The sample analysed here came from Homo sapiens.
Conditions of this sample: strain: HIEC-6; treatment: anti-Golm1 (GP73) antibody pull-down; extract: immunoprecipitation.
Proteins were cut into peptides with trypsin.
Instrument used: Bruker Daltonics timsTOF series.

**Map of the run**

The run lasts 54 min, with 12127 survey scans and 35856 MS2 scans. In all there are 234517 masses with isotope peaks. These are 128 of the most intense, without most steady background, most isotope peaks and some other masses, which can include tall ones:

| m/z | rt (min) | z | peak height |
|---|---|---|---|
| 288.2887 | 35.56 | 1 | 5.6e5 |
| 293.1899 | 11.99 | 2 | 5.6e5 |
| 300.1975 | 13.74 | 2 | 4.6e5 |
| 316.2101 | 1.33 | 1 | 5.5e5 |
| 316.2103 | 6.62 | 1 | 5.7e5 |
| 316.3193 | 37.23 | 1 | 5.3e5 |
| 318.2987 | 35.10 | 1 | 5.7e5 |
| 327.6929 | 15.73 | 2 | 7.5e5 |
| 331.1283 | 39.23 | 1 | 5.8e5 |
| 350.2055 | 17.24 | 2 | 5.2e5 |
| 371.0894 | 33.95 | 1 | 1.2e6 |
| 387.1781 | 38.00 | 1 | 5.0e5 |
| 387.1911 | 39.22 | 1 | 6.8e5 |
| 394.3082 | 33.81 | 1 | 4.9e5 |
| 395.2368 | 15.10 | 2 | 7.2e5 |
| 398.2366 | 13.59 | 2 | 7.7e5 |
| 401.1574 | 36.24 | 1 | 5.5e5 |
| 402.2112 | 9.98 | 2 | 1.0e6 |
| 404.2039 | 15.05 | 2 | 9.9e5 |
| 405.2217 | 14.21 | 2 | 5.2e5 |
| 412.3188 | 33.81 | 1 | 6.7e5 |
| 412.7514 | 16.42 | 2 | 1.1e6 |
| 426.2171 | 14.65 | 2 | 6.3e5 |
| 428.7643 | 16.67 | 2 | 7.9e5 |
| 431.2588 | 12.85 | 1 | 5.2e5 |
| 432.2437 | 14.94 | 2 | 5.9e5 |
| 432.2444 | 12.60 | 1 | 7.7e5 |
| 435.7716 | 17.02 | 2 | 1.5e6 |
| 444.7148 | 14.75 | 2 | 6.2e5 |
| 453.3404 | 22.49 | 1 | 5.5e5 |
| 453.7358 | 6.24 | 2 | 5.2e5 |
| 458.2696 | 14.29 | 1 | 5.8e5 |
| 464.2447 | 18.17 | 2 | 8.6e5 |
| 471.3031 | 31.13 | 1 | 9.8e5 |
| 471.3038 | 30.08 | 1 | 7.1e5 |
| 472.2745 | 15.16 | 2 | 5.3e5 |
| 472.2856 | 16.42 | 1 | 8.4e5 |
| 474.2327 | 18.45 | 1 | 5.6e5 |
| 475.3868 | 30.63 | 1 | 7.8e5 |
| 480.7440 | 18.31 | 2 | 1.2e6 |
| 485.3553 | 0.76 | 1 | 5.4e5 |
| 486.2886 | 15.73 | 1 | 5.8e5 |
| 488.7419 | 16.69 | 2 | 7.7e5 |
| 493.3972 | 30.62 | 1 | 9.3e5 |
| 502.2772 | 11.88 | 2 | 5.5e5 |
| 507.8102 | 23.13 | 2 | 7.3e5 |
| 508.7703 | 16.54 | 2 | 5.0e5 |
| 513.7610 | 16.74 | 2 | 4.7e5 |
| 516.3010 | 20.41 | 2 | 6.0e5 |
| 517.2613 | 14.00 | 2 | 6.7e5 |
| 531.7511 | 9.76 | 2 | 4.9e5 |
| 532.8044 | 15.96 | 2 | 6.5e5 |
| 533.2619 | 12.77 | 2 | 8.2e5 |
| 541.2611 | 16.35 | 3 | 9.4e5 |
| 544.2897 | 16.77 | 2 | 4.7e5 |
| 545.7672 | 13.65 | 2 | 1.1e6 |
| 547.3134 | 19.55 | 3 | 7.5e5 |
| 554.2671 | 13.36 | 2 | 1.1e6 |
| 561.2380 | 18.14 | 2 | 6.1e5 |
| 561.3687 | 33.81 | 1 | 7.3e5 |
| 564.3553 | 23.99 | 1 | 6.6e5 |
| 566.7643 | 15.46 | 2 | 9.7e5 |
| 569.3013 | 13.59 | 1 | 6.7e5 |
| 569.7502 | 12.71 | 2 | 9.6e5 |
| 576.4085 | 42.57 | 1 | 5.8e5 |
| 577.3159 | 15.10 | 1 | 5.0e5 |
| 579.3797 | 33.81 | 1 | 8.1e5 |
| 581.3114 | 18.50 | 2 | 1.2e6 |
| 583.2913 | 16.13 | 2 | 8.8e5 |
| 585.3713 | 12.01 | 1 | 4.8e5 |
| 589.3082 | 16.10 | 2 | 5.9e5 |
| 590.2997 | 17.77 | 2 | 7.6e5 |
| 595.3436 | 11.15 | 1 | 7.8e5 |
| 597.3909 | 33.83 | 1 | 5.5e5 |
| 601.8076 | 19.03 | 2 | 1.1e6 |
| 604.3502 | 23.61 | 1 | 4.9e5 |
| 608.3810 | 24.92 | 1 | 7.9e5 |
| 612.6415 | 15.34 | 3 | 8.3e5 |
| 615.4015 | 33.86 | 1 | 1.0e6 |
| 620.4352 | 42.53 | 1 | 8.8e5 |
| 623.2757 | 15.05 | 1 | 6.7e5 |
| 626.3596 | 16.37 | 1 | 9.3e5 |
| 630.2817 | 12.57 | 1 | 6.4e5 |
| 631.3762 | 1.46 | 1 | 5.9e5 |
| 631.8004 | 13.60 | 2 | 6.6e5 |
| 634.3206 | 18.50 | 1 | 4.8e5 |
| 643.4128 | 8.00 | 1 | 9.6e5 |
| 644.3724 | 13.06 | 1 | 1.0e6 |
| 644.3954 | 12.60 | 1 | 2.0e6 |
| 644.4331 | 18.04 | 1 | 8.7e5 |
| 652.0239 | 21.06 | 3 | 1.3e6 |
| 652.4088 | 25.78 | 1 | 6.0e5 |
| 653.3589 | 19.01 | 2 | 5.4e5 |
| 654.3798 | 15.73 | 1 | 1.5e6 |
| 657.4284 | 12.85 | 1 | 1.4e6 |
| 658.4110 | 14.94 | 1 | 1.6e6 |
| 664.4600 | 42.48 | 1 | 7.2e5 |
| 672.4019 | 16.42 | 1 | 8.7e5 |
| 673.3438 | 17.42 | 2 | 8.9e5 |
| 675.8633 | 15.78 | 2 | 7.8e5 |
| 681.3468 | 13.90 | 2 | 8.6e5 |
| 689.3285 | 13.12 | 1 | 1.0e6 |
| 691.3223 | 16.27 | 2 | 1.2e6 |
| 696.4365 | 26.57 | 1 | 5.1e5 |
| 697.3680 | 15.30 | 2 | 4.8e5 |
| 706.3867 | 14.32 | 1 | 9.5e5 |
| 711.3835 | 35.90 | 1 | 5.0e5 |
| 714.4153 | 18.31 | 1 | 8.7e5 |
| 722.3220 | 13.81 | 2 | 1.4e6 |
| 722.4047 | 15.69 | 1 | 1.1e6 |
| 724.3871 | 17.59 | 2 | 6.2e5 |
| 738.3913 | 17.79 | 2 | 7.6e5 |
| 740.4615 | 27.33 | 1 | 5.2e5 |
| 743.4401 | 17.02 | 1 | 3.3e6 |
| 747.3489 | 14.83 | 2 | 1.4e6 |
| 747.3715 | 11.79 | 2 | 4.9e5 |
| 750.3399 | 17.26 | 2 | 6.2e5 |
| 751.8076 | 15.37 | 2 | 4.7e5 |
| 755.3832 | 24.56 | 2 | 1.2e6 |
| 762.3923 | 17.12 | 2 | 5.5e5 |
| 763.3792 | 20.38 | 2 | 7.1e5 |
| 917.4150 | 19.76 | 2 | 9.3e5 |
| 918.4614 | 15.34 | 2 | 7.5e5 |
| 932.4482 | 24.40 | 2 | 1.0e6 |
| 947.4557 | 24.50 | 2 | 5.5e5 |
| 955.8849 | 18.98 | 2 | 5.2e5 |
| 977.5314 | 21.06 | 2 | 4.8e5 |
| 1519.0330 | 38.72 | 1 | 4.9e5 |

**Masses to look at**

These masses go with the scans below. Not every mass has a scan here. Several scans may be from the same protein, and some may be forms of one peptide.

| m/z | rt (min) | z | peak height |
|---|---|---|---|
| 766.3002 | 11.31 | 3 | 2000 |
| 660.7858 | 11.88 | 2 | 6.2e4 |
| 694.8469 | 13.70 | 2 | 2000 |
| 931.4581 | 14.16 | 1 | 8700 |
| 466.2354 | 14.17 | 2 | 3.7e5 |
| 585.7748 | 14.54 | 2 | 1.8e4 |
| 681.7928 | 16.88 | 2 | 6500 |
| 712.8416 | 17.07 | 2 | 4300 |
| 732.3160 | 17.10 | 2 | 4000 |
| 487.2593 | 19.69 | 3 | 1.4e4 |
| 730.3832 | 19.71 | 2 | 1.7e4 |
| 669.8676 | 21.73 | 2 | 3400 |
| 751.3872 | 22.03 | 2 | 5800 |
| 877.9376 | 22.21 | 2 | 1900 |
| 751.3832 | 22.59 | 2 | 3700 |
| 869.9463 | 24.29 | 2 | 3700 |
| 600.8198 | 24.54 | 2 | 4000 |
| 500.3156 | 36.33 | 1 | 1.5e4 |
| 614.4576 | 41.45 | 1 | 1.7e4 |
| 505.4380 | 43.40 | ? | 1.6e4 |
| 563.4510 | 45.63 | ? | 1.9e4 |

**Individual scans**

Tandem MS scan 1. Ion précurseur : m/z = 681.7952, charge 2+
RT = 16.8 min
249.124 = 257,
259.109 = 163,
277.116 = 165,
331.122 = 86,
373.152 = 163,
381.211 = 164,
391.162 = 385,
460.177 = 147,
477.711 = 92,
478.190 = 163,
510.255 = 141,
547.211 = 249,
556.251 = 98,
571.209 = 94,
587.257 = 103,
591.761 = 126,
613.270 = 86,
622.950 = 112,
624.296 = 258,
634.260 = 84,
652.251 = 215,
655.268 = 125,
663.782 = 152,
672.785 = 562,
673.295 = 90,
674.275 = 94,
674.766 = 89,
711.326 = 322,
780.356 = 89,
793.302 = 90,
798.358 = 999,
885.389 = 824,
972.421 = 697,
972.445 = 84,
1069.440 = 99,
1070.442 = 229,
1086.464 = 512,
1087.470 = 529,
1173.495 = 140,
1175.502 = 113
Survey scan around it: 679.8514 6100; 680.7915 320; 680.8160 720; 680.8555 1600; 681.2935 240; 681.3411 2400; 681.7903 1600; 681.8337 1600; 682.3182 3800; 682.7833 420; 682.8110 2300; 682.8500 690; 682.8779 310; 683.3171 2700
Ion assignments: 249.12 is a2 | 259.11 is b2-18 | 277.12 is b2 | 331.12 is int SNE | 373.15 is b3-18 | 381.21 is y3 | 391.16 is b3 | 460.18 is b4-18 | 477.71 is y9-18^2+ | 478.19 is b4 | 510.26 is y4 | 547.21 is b5-18 | 587.26 is y11^2+ | 624.30 is y5 | 652.25 is b6 | 672.79 is precursor-18^2+ | 711.33 is y6 | 798.36 is y7 | 885.39 is y8 | 972.42 is y9 | 1069.44 is y10-17 | 1086.46 is y10 | 1087.47 is y10 iso1 | 1173.50 is y11
Plausible peptides:
* (ac)-FSNSSSSNEFSK - fairly confident
Protein: Filaggrin-2 (FLG2, Q5D862), a common contaminant

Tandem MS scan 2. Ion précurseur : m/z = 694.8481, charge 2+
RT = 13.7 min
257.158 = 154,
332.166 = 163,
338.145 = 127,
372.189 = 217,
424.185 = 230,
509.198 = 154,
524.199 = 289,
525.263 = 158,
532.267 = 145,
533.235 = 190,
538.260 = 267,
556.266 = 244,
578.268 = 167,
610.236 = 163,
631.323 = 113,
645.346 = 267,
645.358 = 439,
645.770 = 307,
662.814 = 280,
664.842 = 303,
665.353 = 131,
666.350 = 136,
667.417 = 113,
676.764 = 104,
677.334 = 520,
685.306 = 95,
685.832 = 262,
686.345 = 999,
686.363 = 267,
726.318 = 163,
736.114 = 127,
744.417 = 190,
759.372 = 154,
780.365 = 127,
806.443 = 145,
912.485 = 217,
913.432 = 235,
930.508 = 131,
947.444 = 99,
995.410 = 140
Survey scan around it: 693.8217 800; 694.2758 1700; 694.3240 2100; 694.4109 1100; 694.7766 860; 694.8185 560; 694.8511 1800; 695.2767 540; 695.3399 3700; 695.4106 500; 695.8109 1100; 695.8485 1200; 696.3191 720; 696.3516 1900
Ion assignments: -
Plausible peptides: unassigned

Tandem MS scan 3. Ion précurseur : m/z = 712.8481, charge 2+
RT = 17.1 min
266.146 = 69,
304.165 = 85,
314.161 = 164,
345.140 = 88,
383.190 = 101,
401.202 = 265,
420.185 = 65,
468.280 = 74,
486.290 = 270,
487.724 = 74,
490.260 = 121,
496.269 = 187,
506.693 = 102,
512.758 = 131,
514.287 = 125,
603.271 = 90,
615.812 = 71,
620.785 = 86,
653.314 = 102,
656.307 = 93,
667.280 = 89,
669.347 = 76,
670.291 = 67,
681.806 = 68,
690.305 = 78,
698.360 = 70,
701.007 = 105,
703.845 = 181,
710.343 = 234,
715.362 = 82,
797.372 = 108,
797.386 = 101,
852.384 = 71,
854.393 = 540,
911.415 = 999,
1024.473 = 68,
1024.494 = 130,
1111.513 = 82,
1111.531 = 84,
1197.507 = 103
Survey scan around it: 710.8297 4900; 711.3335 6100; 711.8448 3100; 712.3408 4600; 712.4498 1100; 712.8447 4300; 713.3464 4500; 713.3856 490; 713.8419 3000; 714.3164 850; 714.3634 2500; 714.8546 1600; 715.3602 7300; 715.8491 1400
Ion assignments: 304.17 is y2 | 383.19 is b4-18 | 401.20 is b4 | 486.29 is a5 | 490.26 is y4 | 496.27 is b5-18 | 512.76 is y10^2+ | 514.29 is b5 | 620.79 is y12^2+ | 653.31 is y5 | 656.31 is y13^2+ | 703.85 is precursor-18^2+ | 710.34 is y6 | 715.36 is b8 | 797.37 is y7 | 854.39 is y8 | 911.42 is y9 | 1024.49 is y10 | 1111.53 is y11
Plausible peptides:
* IAESLGGSGYSVER - confident
Protein: Protein EFR3 homolog A (EFR3A, Q14156)

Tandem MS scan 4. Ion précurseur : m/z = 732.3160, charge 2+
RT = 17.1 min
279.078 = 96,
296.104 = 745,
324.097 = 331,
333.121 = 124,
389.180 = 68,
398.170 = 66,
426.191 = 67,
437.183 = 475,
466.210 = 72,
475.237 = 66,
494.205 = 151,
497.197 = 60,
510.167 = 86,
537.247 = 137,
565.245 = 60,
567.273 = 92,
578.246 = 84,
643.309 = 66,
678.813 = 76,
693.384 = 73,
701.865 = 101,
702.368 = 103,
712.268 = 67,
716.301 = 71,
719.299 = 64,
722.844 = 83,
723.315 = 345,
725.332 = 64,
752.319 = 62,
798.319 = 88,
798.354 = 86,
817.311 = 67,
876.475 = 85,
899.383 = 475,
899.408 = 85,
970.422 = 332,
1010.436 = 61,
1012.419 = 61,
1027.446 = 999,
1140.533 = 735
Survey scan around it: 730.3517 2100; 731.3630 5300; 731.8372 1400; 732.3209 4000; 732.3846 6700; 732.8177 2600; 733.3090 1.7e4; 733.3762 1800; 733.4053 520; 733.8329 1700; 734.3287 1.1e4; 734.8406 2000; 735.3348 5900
Ion assignments: 296.10 is a2 | 324.10 is b2 | 333.12 is int ATC(cam) | 437.18 is b3 | 466.21 is a4 | 494.21 is b4 | 537.25 is a5 | 565.25 is b5 | 567.27 is y5 | 723.32 is precursor-18^2+ | 798.35 is y7 | 899.38 is y8 | 970.42 is y9 | 1010.44 is y10-17 | 1027.45 is y10 | 1140.53 is y11
Plausible peptides:
* C(cam)YLGATC(cam)AYDAAK - confident
Protein: Gem-associated protein 5 (GEMIN5, Q8TEQ6)

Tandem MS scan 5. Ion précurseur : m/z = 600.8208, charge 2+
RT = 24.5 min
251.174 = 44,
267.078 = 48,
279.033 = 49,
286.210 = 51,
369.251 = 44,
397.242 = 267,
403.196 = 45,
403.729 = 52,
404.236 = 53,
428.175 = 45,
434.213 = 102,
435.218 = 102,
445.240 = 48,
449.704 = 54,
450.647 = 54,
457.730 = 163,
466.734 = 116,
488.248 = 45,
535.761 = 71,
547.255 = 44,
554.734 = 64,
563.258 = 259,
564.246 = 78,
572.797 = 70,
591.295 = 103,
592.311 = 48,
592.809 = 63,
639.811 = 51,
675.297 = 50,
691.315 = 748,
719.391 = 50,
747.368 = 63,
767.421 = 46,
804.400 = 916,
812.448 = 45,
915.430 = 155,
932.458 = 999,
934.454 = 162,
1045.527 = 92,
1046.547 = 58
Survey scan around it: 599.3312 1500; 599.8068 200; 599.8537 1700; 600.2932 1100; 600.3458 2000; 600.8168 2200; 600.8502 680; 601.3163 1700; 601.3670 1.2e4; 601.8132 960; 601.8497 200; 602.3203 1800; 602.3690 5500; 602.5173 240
Ion assignments: 251.17 is b2-18 | 369.25 is a3 | 397.24 is b3 | 434.21 is y3 | 457.73 is y7-18^2+ | 466.73 is y7^2+ | 563.26 is y4 | 592.31 is precursor-17^2+ | 592.81 is precursor-17^2+ iso1 | 691.32 is y5 | 767.42 is b6 | 804.40 is y6 | 915.43 is y7-17 | 932.46 is y7 | 1045.53 is y8
Plausible peptides:
* (ac)-LLQLQEQMR - fairly confident
Protein: Desmoplakin (DSP, P15924)

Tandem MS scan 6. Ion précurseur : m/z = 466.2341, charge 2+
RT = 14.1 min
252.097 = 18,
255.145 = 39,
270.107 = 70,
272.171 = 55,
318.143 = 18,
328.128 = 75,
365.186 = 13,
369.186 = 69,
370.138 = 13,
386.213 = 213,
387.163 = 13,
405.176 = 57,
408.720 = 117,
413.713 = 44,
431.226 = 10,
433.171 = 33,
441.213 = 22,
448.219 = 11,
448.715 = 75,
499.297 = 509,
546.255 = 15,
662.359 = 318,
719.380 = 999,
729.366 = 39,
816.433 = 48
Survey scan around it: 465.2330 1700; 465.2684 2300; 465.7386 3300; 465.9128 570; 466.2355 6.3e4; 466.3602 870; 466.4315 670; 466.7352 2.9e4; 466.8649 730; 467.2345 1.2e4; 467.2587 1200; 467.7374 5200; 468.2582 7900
Ion assignments: 255.15 is y2-17 | 272.17 is y2 | 369.19 is y3-17 | 386.21 is y3 | 405.18 is a4 | 433.17 is b4 | 499.30 is y4 | 546.26 is b5
Plausible peptides:
* M(ox)DGLLNPR - fairly confident
Protein: Queuosine 5'-phosphate N-glycosylase/hydrolase (QNG1, Q5T6V5)

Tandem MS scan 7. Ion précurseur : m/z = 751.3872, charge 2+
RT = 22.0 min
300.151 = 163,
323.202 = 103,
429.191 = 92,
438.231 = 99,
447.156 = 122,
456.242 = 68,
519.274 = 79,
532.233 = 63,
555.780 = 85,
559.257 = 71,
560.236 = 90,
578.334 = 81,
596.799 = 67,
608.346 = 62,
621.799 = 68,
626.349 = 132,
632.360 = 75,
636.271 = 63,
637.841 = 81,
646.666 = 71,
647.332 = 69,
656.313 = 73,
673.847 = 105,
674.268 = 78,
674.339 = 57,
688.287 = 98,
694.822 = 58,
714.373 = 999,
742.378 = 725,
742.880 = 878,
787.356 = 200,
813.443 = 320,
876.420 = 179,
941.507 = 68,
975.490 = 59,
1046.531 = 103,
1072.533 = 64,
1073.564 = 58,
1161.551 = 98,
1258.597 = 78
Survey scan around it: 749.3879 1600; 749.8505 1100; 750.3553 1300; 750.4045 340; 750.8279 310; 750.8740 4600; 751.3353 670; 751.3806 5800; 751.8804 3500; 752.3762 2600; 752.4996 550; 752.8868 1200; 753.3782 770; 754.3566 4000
Ion assignments: 300.15 is int AVE | 323.20 is b3-18 | 438.23 is b4-18 | 456.24 is b4 | 519.27 is y5 | 608.35 is b6-18 | 626.35 is b6 | 632.36 is y6 | 673.85 is y13^2+ | 742.38 is precursor-18^2+ | 742.88 is precursor-17^2+ | 876.42 is y8 | 975.49 is y9 | 1046.53 is y10 | 1161.55 is y11
Plausible peptides:
* (ac)-LGKDAVEDLESVGK - leaning
Protein: Dermcidin (DCD, P81605), a common contaminant, if the peptide is right

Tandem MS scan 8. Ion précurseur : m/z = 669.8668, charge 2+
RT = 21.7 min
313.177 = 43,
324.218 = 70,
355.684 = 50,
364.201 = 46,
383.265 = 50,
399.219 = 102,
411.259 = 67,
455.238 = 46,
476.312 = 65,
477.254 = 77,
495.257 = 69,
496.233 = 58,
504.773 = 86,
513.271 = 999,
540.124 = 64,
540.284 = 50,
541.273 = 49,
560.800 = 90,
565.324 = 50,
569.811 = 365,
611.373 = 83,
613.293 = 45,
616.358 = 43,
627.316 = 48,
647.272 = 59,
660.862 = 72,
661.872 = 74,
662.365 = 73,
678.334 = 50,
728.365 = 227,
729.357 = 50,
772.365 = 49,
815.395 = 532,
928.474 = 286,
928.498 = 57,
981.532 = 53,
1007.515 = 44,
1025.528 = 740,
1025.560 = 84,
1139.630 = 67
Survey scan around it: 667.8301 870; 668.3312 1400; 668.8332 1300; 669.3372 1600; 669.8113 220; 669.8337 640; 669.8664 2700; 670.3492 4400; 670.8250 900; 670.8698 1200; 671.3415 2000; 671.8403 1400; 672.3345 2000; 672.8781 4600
Ion assignments: 355.68 is y6-18^2+ | 383.27 is a4 | 399.22 is int PLST | 411.26 is b4 | 513.27 is y9^2+ | 540.28 is y4 | 560.80 is y10-18^2+ | 569.81 is y10^2+ | 611.37 is b6 | 627.32 is y5 | 660.86 is precursor-18^2+ | 728.37 is y6 | 815.40 is y7 | 928.47 is y8 | 1007.52 is y9-18 | 1025.53 is y9
Plausible peptides:
* SLLPLSTSLDHR - confident
Protein: Gem-associated protein 5 (GEMIN5, Q8TEQ6)

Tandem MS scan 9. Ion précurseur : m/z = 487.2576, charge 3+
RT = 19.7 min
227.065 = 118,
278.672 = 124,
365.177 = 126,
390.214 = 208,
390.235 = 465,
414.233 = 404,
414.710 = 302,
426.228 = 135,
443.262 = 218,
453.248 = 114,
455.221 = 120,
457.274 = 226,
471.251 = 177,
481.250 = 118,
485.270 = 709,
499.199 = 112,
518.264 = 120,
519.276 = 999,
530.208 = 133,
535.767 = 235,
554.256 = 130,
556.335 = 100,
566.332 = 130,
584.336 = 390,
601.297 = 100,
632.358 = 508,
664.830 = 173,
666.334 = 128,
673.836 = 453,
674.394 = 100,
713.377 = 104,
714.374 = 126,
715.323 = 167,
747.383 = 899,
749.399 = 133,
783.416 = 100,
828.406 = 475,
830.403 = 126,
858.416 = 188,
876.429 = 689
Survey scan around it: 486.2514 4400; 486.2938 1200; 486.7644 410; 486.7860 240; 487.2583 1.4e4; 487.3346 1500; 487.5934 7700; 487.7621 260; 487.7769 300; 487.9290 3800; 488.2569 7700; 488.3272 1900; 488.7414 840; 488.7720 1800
Ion assignments: 390.24 is y4 | 414.23 is b4 | 414.71 is b8^2+ | 457.27 is a5 | 471.25 is b9^2+ | 481.25 is precursor-18^3+ | 485.27 is b5 | 519.28 is y5 | 535.77 is b10^2+ | 566.33 is b6-18 | 584.34 is b6 | 632.36 is y6 | 664.83 is y13-18^2+ | 673.84 is y13^2+ | 713.38 is b7 | 747.38 is y7 | 828.41 is b8 | 858.42 is y8-18 | 876.43 is y8
Plausible peptides:
* LGKDAVEDLESVGK - confident
Protein: Dermcidin (DCD, P81605), a common contaminant

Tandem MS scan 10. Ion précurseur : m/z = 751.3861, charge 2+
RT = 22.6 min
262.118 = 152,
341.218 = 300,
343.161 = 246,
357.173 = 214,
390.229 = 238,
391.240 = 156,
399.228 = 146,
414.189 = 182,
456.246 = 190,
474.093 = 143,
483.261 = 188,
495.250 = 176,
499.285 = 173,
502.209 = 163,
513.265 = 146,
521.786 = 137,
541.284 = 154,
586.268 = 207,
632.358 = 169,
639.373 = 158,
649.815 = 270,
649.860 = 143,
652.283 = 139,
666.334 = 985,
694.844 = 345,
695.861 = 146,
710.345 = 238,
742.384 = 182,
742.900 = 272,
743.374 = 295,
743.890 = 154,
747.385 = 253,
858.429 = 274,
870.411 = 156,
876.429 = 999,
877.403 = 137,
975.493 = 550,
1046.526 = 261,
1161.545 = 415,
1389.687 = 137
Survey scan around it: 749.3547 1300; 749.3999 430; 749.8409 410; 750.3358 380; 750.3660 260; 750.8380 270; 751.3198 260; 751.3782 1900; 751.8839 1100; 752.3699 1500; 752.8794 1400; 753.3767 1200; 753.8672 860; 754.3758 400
Compared with scan 9, this peptide measures about 42.01 Da heavier. Shared peaks include that scan's y4, y6, y7 and y8. Moved by the same mass, divided by the ion's charge: that scan's b4 to 456.25, b8 to 870.41, y13^2+ to 694.84.
Ion assignments: 341.22 is b3 | 343.16 is int GK(ac)D | 357.17 is int K(ac)DA | 390.23 is y4 | 456.25 is b4 | 632.36 is y6 | 649.82 is b12^2+ | 666.33 is y12^2+ | 694.84 is y13^2+ | 742.38 is precursor-18^2+ | 747.39 is y7 | 858.43 is y8-18 | 870.41 is b8 | 876.43 is y8 | 975.49 is y9 | 1046.53 is y10 | 1161.55 is y11
Plausible peptides:
* LGK(ac)DAVEDLESVGK - fairly confident
Protein: Dermcidin (DCD, P81605), a common contaminant

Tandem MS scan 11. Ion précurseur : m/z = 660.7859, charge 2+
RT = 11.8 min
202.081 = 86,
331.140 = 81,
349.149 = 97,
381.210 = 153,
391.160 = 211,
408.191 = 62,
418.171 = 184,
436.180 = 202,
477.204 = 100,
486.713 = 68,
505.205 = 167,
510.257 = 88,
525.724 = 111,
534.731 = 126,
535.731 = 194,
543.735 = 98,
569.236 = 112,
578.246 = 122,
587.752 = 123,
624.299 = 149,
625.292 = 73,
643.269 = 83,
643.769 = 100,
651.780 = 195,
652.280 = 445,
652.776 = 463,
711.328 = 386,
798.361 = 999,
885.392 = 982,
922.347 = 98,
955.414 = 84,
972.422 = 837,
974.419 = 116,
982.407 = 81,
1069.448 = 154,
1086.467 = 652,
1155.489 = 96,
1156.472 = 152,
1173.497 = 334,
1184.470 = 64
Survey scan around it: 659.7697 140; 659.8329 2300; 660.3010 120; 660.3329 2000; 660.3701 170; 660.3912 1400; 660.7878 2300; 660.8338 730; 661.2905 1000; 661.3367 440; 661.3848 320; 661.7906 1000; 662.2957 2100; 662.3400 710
Relative to scan 1, the neutral mass is about 42.02 Da lighter. Recurring here: that scan's y4, y5, y6, y7, y8, y9, y10 and y11. Shifted by that mass: scan 1's b3 to 349.15, b4 to 436.18.
Ion assignments: 202.08 is int SN | 331.14 is b3-18 | 349.15 is b3 | 381.21 is y3 | 391.16 is int NEF | 418.17 is b4-18 | 436.18 is b4 | 486.71 is y9^2+ | 505.21 is b5-18 | 510.26 is y4 | 534.73 is y10-18^2+ | 543.74 is y10^2+ | 578.25 is y11-18^2+ | 624.30 is y5 | 651.78 is precursor-18^2+ | 711.33 is y6 | 798.36 is y7 | 885.39 is y8 | 922.35 is b9-18 | 972.42 is y9 | 1069.45 is y10-17 | 1086.47 is y10 | 1155.49 is y11-18 | 1173.50 is y11
Plausible peptides:
* FSNSSSSNEFSK - confident
Protein: Filaggrin-2 (FLG2, Q5D862), a common contaminant

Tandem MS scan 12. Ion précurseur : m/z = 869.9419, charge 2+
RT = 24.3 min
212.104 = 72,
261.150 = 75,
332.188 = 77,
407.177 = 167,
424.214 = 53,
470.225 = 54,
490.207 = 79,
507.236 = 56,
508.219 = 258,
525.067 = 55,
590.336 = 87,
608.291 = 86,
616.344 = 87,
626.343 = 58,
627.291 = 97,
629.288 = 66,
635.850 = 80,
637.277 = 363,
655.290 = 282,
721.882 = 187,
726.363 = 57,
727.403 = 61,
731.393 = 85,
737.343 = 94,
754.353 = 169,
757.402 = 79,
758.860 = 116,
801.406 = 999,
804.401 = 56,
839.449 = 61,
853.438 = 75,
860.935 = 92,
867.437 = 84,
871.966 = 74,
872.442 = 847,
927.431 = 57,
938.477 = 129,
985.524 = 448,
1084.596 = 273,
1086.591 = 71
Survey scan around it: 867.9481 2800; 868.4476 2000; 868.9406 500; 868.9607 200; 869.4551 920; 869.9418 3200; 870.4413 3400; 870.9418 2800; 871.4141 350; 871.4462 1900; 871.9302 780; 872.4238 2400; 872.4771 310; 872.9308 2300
Ion assignments: 261.15 is y2 | 332.19 is y3 | 407.18 is b3 | 470.23 is int PEGSV | 490.21 is b4-18 | 508.22 is b4 | 616.34 is y12^2+ | 627.29 is a5 | 637.28 is b5-18 | 655.29 is b5 | 721.88 is y14-18^2+ | 726.36 is a6 | 754.35 is b6 | 801.41 is y8 | 839.45 is a7 | 860.94 is precursor-18^2+ | 867.44 is b7 | 872.44 is y9 | 938.48 is b8 | 985.52 is y10 | 1084.60 is y11
Plausible peptides:
* FMQTFVLAPEGSVANK - fairly confident
Protein: Ras GTPase-activating protein-binding protein 1 (G3BP1, Q13283)

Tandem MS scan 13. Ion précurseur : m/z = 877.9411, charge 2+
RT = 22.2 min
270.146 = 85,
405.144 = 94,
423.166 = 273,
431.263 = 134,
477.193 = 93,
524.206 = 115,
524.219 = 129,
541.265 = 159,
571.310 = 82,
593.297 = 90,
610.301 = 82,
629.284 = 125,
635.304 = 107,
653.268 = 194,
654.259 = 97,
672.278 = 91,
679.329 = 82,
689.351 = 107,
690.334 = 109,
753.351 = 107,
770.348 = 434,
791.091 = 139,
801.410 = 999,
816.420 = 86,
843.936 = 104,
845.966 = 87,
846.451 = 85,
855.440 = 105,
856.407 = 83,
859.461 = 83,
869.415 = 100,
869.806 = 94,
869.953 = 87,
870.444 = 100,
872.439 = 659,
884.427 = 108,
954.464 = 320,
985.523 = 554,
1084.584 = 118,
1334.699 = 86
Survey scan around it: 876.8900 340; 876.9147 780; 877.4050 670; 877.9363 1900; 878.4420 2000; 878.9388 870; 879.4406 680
Relative to scan 12, this peptide measures about 16.00 Da heavier. The peaks in common include that scan's y8, y9, y10 and y11. Shifted by that mass: that scan's b3 to 423.17, b4 to 524.22, b6 to 770.35, b8 to 954.46.
Ion assignments: 423.17 is b3 | 431.26 is y4 | 524.22 is b4 | 653.27 is b5-18 | 654.26 is b5-17 | 770.35 is b6 | 801.41 is y8 | 869.42 is precursor-17^2+ | 872.44 is y9 | 954.46 is b8 | 985.52 is y10 | 1084.58 is y11
Plausible peptides:
* FM(ox)QTFVLAPEGSVANK - fairly confident
Protein: Ras GTPase-activating protein-binding protein 1 (G3BP1, Q13283)

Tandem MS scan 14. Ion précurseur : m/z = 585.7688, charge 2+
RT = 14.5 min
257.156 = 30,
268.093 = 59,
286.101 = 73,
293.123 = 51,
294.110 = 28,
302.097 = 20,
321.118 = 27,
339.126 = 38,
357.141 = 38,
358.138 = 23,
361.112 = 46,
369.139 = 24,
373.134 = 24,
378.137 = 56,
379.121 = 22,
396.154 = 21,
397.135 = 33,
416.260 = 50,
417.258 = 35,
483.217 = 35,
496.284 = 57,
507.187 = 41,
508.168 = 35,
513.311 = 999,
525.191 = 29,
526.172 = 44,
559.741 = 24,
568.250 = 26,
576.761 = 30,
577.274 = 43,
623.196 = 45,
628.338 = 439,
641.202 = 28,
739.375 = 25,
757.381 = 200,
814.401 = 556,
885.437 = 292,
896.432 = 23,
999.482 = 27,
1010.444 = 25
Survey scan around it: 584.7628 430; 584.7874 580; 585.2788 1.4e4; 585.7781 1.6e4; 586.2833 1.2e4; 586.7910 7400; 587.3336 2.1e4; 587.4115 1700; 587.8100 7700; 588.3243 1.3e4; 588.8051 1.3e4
Ion assignments: 268.09 is b2-18 | 286.10 is b2 | 302.10 is int GED | 339.13 is b3-18 | 357.14 is b3 | 373.13 is int AGED | 397.14 is b4-17 | 416.26 is y4 | 496.28 is y5-17 | 513.31 is y5 | 525.19 is b5-18 | 526.17 is b5-17 | 576.76 is precursor-18^2+ | 628.34 is y6 | 641.20 is b6-17 | 739.38 is y7-18 | 757.38 is y7 | 814.40 is y8 | 885.44 is y9 | 999.48 is y10
Plausible peptides:
* (ac)-ENAGEDPGLAR - leaning
Protein: Dermcidin (DCD, P81605), a common contaminant, if the peptide is right

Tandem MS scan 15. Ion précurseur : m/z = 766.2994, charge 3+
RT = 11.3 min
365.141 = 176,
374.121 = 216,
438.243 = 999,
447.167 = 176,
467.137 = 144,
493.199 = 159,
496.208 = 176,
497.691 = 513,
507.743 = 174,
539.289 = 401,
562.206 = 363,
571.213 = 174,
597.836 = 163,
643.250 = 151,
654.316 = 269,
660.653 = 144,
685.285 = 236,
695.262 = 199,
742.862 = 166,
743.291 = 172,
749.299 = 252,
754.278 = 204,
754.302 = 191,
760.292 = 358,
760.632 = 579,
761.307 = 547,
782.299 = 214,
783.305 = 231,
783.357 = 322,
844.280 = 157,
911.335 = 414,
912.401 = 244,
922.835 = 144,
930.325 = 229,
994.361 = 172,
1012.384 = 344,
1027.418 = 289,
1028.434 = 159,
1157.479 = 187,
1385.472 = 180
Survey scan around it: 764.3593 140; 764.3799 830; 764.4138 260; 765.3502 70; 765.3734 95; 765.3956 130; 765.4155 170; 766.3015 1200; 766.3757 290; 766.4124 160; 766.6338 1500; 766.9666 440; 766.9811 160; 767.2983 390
Ion assignments: 438.24 is y4 | 447.17 is b7-18^2+ | 497.69 is b8-18^2+ | 539.29 is y5 | 562.21 is b9-18^2+ | 571.21 is b9^2+ | 643.25 is y11^2+ | 654.32 is y6 | 695.26 is b5 | 749.30 is y13-18^2+ | 760.29 is precursor-18^3+ | 760.63 is precursor-17^3+ | 782.30 is b6 | 783.36 is y7 | 911.34 is b7 | 912.40 is y8 | 930.33 is b15^2+ | 994.36 is b8-18 | 1012.38 is b8 | 1027.42 is y9 | 1385.47 is b11
Plausible peptides:
* (ac)-HQEEESETEEDEEDTPGHK - leaning
Protein: Filaggrin-2 (FLG2, Q5D862), a common contaminant, if the peptide is right

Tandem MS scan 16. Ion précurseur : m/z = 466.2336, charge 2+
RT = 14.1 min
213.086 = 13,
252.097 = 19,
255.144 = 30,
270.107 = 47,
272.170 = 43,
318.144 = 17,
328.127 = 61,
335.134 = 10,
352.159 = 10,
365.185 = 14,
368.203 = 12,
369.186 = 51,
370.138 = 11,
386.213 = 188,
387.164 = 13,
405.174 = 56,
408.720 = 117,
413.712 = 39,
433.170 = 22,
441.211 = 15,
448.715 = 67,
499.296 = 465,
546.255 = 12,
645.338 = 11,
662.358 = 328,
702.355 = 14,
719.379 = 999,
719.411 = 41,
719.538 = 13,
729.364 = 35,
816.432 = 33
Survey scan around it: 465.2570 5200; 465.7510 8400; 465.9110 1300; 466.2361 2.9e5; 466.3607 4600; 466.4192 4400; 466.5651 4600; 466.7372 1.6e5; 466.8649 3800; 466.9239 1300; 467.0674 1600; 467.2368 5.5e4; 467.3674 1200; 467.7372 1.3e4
Same precursor as scan 6 and at about the same time. Recurring here: that scan's b4, b5, y2, y3 and y4.
Ion assignments: 255.14 is y2-17 | 272.17 is y2 | 368.20 is y3-18 | 369.19 is y3-17 | 386.21 is y3 | 433.17 is b4 | 499.30 is y4 | 546.26 is b5
Plausible peptides:
* M(ox)DGLLNPR - fairly confident
Protein: Queuosine 5'-phosphate N-glycosylase/hydrolase (QNG1, Q5T6V5)

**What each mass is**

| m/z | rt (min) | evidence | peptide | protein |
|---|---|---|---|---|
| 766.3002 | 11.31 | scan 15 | (ac)-HQEEESETEEDEEDTPGHK (uncertain) | FLG2, a contaminant, if the peptide is right |
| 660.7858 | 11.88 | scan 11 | FSNSSSSNEFSK | FLG2, a contaminant |
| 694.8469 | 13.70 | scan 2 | unassigned | - |
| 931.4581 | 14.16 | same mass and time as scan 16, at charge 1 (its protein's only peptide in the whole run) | M(ox)DGLLNPR | QNG1 (rests on one peptide) |
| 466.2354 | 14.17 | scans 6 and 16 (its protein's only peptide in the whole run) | M(ox)DGLLNPR | QNG1 (rests on one peptide) |
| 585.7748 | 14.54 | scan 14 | (ac)-ENAGEDPGLAR (uncertain) | DCD, a contaminant, if the peptide is right |
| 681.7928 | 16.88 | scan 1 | (ac)-FSNSSSSNEFSK | FLG2, a contaminant |
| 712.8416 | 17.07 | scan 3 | IAESLGGSGYSVER | EFR3A |
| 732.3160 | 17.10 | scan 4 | C(cam)YLGATC(cam)AYDAAK | GEMIN5 |
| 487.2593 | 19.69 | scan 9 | LGKDAVEDLESVGK | DCD, a contaminant |
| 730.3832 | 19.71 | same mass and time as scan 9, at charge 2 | LGKDAVEDLESVGK | DCD, a contaminant |
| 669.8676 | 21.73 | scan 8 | SLLPLSTSLDHR | GEMIN5 |
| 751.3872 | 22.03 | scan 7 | (ac)-LGKDAVEDLESVGK (uncertain) | DCD, a contaminant, if the peptide is right |
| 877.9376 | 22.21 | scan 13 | FM(ox)QTFVLAPEGSVANK | G3BP1 |
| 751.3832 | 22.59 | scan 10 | LGK(ac)DAVEDLESVGK | DCD, a contaminant |
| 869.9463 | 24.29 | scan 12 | FMQTFVLAPEGSVANK | G3BP1 |
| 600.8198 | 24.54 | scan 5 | (ac)-LLQLQEQMR | DSP |
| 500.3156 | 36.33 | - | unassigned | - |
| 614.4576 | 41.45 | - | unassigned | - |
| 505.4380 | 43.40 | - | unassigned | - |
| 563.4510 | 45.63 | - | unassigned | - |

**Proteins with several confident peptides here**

- Scans 4 and 8: 2 peptides of Gem-associated protein 5 (GEMIN5, Q8TEQ6). These scans cover residues 847-858 and 1045-1057 of its 1508 residues.